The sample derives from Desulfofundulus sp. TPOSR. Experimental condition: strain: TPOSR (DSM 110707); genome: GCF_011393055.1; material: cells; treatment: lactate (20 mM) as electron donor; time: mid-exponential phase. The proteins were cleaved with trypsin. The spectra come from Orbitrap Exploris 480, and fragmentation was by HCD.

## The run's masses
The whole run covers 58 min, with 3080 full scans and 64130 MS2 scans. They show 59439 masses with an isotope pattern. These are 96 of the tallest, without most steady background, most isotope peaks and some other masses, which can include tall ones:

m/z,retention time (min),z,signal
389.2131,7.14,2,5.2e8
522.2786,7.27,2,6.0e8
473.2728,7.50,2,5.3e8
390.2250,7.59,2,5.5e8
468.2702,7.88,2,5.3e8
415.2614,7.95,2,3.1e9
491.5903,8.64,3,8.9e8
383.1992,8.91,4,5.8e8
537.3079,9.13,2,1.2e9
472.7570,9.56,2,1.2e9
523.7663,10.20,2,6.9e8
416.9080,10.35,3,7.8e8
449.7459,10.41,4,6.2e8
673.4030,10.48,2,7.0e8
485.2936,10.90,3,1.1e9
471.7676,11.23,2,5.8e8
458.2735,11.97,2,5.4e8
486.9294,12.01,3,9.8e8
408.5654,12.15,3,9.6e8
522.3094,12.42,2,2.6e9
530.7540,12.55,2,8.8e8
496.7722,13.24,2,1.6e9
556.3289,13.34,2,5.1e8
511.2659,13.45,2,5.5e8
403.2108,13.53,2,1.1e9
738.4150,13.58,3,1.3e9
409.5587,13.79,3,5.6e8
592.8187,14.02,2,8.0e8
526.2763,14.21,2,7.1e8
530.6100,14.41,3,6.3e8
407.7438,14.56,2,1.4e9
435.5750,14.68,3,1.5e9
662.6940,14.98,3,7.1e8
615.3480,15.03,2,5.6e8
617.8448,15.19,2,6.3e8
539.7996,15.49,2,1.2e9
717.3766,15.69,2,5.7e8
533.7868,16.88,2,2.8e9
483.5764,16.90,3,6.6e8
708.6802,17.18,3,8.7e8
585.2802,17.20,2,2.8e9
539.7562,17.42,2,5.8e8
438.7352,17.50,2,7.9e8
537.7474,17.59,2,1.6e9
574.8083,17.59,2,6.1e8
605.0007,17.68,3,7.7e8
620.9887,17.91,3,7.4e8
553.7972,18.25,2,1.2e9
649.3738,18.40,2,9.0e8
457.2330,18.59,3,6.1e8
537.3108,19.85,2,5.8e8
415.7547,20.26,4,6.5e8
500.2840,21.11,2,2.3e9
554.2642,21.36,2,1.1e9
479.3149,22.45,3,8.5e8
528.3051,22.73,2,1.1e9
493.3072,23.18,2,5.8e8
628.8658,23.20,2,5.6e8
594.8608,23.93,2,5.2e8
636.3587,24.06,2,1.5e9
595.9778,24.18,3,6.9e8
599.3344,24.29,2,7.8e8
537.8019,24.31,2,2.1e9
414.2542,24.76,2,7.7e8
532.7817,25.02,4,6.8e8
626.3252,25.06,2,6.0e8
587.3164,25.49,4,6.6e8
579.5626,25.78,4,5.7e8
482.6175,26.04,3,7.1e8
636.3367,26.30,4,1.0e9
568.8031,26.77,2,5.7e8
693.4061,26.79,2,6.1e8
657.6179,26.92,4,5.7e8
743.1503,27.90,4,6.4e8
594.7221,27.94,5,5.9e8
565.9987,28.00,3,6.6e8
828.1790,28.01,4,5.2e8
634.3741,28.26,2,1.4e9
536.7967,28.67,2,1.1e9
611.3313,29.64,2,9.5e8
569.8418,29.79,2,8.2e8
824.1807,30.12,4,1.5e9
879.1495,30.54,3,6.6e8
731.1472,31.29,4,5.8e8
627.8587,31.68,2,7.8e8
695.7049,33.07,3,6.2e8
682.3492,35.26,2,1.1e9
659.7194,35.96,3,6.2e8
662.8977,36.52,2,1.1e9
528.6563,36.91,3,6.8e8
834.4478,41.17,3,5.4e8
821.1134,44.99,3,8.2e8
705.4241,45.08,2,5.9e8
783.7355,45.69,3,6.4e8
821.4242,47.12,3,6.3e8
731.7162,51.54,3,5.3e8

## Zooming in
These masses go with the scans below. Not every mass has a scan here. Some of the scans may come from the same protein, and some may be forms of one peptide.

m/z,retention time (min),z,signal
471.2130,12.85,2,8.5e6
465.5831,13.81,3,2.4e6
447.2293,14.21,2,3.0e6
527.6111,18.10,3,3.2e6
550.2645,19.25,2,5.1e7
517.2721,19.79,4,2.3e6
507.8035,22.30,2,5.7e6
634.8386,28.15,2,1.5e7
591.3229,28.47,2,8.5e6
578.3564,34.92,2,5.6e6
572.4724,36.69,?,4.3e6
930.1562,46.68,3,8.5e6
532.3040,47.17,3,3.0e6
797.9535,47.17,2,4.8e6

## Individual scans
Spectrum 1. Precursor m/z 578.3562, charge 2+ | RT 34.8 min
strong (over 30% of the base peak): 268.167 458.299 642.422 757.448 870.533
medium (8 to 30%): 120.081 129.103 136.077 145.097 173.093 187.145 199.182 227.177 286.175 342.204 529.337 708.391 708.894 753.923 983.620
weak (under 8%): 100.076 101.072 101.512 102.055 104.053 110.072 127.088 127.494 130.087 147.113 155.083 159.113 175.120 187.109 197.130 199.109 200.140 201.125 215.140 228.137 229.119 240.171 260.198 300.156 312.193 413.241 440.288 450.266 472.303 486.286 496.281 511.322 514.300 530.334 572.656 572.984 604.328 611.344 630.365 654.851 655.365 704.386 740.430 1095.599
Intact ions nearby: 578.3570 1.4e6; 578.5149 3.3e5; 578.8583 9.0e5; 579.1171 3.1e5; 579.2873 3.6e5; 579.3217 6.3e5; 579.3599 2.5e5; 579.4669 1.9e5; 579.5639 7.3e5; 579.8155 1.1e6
Peptide candidates:
1. ATILDLAPTLK (99%)
Fragment annotation: [(147.113, "y1"), (260.198, "y2"), (458.299, "y4"), (529.337, "y5"), (642.422, "y6"), (757.448, "y7"), (870.533, "y8"), (983.620, "y9"), (173.093, "b2"), (286.175, "b3"), (129.103, "y1-H2O"), (130.087, "y1-NH3"), (440.288, "y4-H2O"), (511.322, "y5-H2O"), (740.430, "y7-NH3"), (155.083, "b2-H2O"), (268.167, "b3-H2O"), (496.281, "b5-H2O"), (145.097, "a2"), (187.145, "internal TI-CO"), (197.130, "internal TI-H2O"), (199.109, "internal PT"), (199.182, "internal IL-CO"), (201.125, "internal LD-CO"), (215.140, "internal TI"), (227.177, "internal IL"), (229.119, "internal LD"), (300.156, "internal DLA"), (312.193, "internal PTL"), (342.204, "internal ILD"), (413.241, "internal LDLA")]

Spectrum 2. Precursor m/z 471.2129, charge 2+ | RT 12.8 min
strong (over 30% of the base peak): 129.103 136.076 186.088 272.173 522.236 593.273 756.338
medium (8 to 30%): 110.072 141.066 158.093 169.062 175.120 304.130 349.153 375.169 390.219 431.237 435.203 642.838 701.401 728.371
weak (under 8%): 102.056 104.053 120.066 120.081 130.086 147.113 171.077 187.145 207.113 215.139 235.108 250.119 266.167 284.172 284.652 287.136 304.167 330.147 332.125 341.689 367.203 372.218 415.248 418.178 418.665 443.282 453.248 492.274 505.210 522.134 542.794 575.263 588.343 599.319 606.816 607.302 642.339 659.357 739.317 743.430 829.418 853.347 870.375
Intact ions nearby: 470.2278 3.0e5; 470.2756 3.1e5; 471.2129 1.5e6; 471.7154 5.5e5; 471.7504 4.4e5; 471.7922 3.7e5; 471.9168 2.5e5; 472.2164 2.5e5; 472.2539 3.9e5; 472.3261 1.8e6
Peptide candidates:
1. ANYASMER (99%)
Fragment annotation: [(175.120, "y1"), (435.203, "y3"), (522.236, "y4"), (593.273, "y5"), (756.338, "y6"), (870.375, "y7"), (186.088, "b2"), (349.153, "b3"), (287.136, "y2-NH3"), (418.178, "y3-NH3"), (505.210, "y4-NH3"), (575.263, "y5-H2O"), (739.317, "y6-NH3"), (853.347, "y7-NH3"), (169.062, "b2-NH3"), (332.125, "b3-NH3"), (158.093, "a2"), (207.113, "internal YA-CO"), (235.108, "internal YA"), (102.056, "immonium E"), (104.053, "immonium M"), (136.076, "immonium Y")]

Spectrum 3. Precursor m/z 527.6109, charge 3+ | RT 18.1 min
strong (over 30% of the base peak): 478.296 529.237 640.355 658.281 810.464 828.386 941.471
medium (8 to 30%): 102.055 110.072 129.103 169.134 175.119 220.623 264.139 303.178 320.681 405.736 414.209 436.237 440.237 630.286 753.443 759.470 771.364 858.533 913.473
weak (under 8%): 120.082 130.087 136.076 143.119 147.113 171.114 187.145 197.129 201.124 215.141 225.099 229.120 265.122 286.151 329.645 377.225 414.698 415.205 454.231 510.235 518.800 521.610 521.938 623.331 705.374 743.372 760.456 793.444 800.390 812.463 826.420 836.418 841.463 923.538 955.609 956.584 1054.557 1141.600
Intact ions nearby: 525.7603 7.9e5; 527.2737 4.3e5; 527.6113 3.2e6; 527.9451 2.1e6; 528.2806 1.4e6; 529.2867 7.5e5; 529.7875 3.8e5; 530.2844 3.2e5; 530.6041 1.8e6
Peptide candidates: no reliable match

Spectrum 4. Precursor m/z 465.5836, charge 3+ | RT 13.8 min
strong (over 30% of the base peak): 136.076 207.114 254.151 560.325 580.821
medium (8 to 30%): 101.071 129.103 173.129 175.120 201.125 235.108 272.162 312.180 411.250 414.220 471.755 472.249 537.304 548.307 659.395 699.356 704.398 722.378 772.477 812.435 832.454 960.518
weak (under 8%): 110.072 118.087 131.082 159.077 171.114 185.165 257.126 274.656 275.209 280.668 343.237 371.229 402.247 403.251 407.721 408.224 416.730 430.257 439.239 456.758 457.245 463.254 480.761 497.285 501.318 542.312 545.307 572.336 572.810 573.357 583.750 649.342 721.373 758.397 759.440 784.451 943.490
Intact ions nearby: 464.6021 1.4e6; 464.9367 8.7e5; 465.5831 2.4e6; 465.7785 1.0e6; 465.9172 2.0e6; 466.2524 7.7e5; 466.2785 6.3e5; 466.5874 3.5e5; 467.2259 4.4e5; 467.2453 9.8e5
Peptide candidates:
1. AYSLQQGVHVHR (99%)
Fragment annotation: [(175.120, "y1"), (312.180, "y2"), (411.250, "y3"), (548.307, "y4"), (274.656, "y4(2+)"), (704.398, "y6"), (832.454, "y7"), (416.730, "y7(2+)"), (960.518, "y8"), (480.761, "y8(2+)"), (537.304, "y9(2+)"), (580.821, "y10(2+)"), (235.108, "b2"), (943.490, "y8-NH3"), (472.249, "y8-NH3(2+)"), (207.114, "a2"), (173.129, "internal SL-CO"), (201.125, "internal SL"), (257.126, "internal QQ"), (457.245, "internal SLQQ"), (101.071, "immonium Q"), (110.072, "immonium H"), (136.076, "immonium Y")]

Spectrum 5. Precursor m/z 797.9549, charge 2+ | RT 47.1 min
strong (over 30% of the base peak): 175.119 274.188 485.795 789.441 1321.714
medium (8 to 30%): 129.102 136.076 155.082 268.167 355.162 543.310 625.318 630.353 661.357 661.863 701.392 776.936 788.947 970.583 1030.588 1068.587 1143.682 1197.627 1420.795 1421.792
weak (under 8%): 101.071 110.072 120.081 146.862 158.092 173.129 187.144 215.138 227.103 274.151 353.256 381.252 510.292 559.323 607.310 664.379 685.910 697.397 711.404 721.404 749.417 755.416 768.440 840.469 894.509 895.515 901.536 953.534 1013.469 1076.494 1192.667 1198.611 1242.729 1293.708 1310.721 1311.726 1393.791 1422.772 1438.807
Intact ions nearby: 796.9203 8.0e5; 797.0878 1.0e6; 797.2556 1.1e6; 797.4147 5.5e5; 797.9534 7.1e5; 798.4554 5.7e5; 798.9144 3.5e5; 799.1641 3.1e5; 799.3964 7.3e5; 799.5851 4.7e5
Peptide candidates:
1. PGLLEDLRAAGVEVR (99%)
Fragment annotation: [(175.119, "y1"), (274.188, "y2"), (559.323, "y5"), (630.353, "y6"), (701.392, "y7"), (970.583, "y9"), (485.795, "y9(2+)"), (543.310, "y10(2+)"), (664.379, "y12(2+)"), (749.417, "y14(2+)"), (155.082, "b2"), (268.167, "b3"), (381.252, "b4"), (510.292, "b5"), (625.318, "b6"), (894.509, "b8"), (1192.667, "b12"), (1321.714, "b13"), (661.357, "b13(2+)"), (1420.795, "b14"), (158.092, "y1-NH3"), (840.469, "y8-NH3"), (1068.587, "y10-NH3"), (1197.627, "y11-NH3"), (1310.721, "y12-NH3"), (607.310, "b6-H2O"), (353.256, "a4"), (788.947, "p-H2O(2+)"), (789.441, "p-NH3(2+)"), (661.863, "b13(2+) 13C"), (895.515, "b8 13C"), (1311.726, "y12-NH3 13C"), (1421.792, "b14 13C")]

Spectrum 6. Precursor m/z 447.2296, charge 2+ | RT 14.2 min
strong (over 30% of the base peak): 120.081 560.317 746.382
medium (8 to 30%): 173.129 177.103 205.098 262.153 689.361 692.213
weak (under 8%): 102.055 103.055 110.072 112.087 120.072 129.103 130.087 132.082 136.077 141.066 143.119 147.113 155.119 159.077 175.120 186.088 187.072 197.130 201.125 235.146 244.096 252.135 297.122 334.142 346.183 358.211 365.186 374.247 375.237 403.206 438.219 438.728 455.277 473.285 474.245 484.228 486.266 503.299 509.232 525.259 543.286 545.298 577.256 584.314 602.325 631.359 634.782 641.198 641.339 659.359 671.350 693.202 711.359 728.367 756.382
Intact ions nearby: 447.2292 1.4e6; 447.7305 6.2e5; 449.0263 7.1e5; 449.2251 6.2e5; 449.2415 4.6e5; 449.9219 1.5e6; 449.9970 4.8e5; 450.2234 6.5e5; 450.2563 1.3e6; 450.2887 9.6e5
Peptide candidates:
1. FGEGQIRS (99%)
Fragment annotation: [(262.153, "y2"), (375.237, "y3"), (503.299, "y4"), (560.317, "y5"), (689.361, "y6"), (746.382, "y7"), (205.098, "b2"), (334.142, "b3"), (358.211, "y3-NH3"), (486.266, "y4-NH3"), (543.286, "y5-NH3"), (671.350, "y6-H2O"), (728.367, "y7-H2O"), (365.186, "y7-NH3(2+)"), (177.103, "a2"), (159.077, "internal GE-CO"), (186.088, "internal GQ"), (187.072, "internal GE"), (244.096, "internal GEG"), (455.277, "internal GQIR"), (102.055, "immonium E"), (112.087, "immonium R-NH3"), (120.081, "immonium F")]

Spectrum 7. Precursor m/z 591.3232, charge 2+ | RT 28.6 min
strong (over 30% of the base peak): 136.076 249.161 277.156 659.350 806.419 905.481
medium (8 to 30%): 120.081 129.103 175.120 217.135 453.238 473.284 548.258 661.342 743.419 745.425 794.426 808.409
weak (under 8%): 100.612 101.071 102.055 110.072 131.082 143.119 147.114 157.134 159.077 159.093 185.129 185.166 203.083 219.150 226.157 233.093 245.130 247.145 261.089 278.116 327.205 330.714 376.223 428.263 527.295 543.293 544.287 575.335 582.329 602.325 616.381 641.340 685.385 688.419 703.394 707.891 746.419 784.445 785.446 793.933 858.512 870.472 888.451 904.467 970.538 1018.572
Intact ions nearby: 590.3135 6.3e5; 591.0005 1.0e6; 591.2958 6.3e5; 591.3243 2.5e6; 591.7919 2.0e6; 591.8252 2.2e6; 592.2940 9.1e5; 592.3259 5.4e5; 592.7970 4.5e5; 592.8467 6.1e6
Peptide candidates:
1. YIVFGEGQIR (99%)
Fragment annotation: [(175.120, "y1"), (473.284, "y4"), (602.325, "y5"), (659.350, "y6"), (806.419, "y7"), (905.481, "y8"), (1018.572, "y9"), (277.156, "b2"), (376.223, "b3"), (641.340, "y6-H2O"), (249.161, "a2"), (219.150, "internal VF-CO"), (247.145, "internal VF"), (101.071, "immonium Q"), (102.055, "immonium E"), (120.081, "immonium F"), (136.076, "immonium Y")]

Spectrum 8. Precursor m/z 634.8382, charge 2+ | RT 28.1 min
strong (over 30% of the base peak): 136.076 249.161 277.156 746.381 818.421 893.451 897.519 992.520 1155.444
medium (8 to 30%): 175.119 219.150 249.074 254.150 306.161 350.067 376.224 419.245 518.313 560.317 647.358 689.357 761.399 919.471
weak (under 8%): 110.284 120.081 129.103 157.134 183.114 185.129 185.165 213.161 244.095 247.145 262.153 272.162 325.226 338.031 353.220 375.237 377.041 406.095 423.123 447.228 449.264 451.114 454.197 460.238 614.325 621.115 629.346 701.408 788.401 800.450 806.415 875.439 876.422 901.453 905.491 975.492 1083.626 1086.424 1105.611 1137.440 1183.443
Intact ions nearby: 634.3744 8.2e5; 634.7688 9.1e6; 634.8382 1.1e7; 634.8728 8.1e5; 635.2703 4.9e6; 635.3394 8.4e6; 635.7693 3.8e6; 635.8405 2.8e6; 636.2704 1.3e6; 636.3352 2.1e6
Compared with scan 7, the neutral mass is about 87.03 Da heavier. Shared peaks include that scan's b2 and b3. Shifted by that mass: that scan's y1 to 262.153 (y2 here), y4 to 560.317 (y5 here), y5 to 689.357 (y6 here), y6 to 746.381 (y7 here), y7 to 893.451 (y8 here).
Peptide candidates:
1. YIVFGEGQIRS (99%)
Fragment annotation: [(262.153, "y2"), (375.237, "y3"), (560.317, "y5"), (689.357, "y6"), (746.381, "y7"), (893.451, "y8"), (447.228, "y8(2+)"), (992.520, "y9"), (1105.611, "y10"), (277.156, "b2"), (376.224, "b3"), (875.439, "y8-H2O"), (975.492, "y9-NH3"), (876.422, "b8-H2O"), (249.161, "a2"), (185.165, "internal IV-CO"), (213.161, "internal IV"), (219.150, "internal VF-CO"), (244.095, "internal GEG"), (247.145, "internal VF"), (120.081, "immonium F"), (136.076, "immonium Y")]

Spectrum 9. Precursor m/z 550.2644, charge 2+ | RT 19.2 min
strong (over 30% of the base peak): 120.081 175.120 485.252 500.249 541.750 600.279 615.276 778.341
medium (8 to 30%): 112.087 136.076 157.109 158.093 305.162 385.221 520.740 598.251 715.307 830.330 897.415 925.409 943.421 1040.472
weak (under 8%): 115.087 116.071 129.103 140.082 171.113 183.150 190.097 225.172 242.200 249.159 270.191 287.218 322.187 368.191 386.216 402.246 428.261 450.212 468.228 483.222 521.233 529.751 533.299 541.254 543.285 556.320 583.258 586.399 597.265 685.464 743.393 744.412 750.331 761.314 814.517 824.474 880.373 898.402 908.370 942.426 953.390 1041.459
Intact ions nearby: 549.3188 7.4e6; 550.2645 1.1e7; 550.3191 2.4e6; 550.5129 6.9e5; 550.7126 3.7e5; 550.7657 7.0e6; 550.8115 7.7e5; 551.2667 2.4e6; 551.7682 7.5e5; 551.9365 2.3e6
Peptide candidates: unassigned

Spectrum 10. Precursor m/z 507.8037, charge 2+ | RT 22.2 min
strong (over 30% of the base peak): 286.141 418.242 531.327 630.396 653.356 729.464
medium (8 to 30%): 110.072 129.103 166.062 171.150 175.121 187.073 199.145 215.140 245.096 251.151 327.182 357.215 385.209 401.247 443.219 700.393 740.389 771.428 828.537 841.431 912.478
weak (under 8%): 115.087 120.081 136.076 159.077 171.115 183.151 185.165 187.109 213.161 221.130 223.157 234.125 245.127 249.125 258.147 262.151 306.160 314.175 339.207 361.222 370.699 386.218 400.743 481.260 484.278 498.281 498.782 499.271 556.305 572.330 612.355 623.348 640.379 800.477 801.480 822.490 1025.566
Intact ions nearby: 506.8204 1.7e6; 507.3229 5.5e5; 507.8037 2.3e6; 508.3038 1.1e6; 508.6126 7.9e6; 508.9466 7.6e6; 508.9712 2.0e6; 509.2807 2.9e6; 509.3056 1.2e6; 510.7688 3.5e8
Peptide candidates:
1. ADVVVIGVSR (99%)
Fragment annotation: [(175.121, "y1"), (262.151, "y2"), (361.222, "y3"), (418.242, "y4"), (531.327, "y5"), (630.396, "y6"), (729.464, "y7"), (828.537, "y8"), (187.073, "b2"), (286.141, "b3"), (385.209, "b4"), (484.278, "b5"), (245.127, "y2-NH3"), (159.077, "a2"), (258.147, "a3"), (357.215, "a4"), (171.115, "internal IG"), (171.150, "internal VV-CO"), (185.165, "internal VI-CO"), (187.109, "internal VS"), (199.145, "internal VV"), (213.161, "internal VI"), (314.175, "internal DVV")]
Likely also present: IHTFIATSPIHMR/3 at m/z 508.62, with b2 251.151, y2 306.160, y3 443.219, b4 499.271, y4 556.305, b5 612.355, y5 653.356, y6 740.389, y8 912.478, y9 1025.566

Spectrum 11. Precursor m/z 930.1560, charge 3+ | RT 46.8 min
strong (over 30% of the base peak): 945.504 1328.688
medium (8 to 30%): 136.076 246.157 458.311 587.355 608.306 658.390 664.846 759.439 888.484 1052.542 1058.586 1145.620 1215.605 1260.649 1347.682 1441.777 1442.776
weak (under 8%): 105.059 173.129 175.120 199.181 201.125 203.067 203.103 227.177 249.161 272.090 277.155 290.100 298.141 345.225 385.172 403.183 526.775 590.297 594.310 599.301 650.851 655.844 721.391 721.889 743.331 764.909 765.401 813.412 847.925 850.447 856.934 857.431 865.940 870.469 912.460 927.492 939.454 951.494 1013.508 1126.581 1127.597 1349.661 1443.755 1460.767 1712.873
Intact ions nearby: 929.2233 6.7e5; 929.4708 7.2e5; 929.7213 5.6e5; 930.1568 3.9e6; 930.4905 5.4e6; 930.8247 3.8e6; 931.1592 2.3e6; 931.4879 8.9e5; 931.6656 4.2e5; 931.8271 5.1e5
Peptide candidates:
1. TTTSNTHPVIYIISDSIGETAELVAR (99%)
Fragment annotation: [(175.120, "y1"), (246.157, "y2"), (345.225, "y3"), (458.311, "y4"), (587.355, "y5"), (658.390, "y6"), (759.439, "y7"), (888.484, "y8"), (945.504, "y9"), (1058.586, "y10"), (1145.620, "y11"), (1260.649, "y12"), (1347.682, "y13"), (1460.767, "y14"), (203.103, "b2"), (743.331, "b7"), (939.454, "b9"), (1052.542, "b10"), (526.775, "b10(2+)"), (1215.605, "b11"), (608.306, "b11(2+)"), (1328.688, "b12"), (664.846, "b12(2+)"), (1441.777, "b13"), (721.391, "b13(2+)"), (764.909, "b14(2+)"), (865.940, "b16(2+)"), (870.469, "y8-H2O"), (927.492, "y9-H2O"), (599.301, "b11-H2O(2+)"), (655.844, "b12-H2O(2+)"), (813.412, "b15-H2O(2+)"), (856.934, "b16-H2O(2+)"), (857.431, "b16-NH3(2+)"), (173.129, "internal IS-CO"), (199.181, "internal II-CO"), (201.125, "internal IS"), (203.067, "internal SD"), (227.177, "internal II"), (249.161, "internal IY-CO"), (272.090, "internal SDS-H2O"), (277.155, "internal IY"), (290.100, "internal SDS"), (403.183, "internal ISDS"), (136.076, "immonium Y"), (721.889, "b13(2+) 13C"), (1442.776, "b13 13C")]

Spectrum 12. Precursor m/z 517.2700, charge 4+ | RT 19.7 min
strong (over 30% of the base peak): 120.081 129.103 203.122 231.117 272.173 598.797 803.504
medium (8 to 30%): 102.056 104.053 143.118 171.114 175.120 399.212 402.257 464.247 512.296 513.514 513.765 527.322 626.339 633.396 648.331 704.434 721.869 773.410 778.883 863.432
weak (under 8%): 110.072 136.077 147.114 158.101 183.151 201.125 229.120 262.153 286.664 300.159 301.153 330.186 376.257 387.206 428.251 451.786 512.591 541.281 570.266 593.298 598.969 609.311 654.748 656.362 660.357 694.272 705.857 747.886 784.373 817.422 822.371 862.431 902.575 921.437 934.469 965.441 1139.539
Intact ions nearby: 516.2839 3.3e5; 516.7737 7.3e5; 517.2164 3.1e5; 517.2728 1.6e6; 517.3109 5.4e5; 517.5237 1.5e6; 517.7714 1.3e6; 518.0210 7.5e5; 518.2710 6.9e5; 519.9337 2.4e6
Peptide candidates:
1. KVEAVEFAVKYDDGKDPR (90%)
Fragment annotation: [(175.120, "y1"), (272.173, "y2"), (387.206, "y3"), (286.664, "y5(2+)"), (965.441, "y8"), (705.857, "y12(2+)"), (428.251, "b4"), (527.322, "b5"), (656.362, "b6"), (747.886, "b13(2+)"), (598.969, "b16(3+)"), (784.373, "y7-H2O"), (300.159, "internal VEA"), (301.153, "internal DGK"), (102.056, "immonium E"), (120.081, "immonium F"), (136.077, "immonium Y")]
Likely also present: RPPGREAYPGDVFNLHSR/4 at m/z 517.77, with y2 262.153, y3 399.212, y4 512.296, y5 626.339, y6 773.410

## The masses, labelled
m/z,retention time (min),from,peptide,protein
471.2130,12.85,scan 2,ANYASMER,"Putative pyruvate, phosphate dikinase regulatory protein (A0A1M6A5T5)"
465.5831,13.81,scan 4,AYSLQQGVHVHR,"1,4-alpha-glucan branching enzyme (A0A1M6CBA7)"
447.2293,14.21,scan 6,FGEGQIRS,proA
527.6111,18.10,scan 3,unassigned,-
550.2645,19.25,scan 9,unassigned,-
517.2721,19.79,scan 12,KVEAVEFAVKYDDGKDPR,"Putative pyruvate, phosphate dikinase regulatory protein (A0A1M6A5T5)"
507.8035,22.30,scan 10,ADVVVIGVSR,"Putative pyruvate, phosphate dikinase regulatory protein (A0A1M6A5T5)"
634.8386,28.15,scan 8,YIVFGEGQIRS,proA
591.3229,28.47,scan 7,YIVFGEGQIR,proA
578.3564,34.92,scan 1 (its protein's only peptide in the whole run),ATILDLAPTLK,Ubiquinone/menaquinone biosynthesis C-methylase UbiE (A0A1M6M6S9) (rests on one peptide)
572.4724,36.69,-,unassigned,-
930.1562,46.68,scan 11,TTTSNTHPVIYIISDSIGETAELVAR,"Putative pyruvate, phosphate dikinase regulatory protein (A0A1M6A5T5)"
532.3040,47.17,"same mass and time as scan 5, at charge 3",PGLLEDLRAAGVEVR,proA
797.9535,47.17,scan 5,PGLLEDLRAAGVEVR,proA

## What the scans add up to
- Scans 2, 10, 11 and 12: 4 peptides of Putative pyruvate, phosphate dikinase regulatory protein (SAMN02745219_00018, A0A1M6A5T5, Desulfofundulus thermosubterraneus). These scans cover residues 15-40, 139-156, 161-170 and 237-244 of its 290 residues.
- Scans 5, 6, 7 and 8: 4 peptides of Gamma-glutamyl phosphate reductase (proA, A0A1M6FHS5, Desulfofundulus thermosubterraneus). These scans cover residues 278-292 and 410-420 of its 420 residues.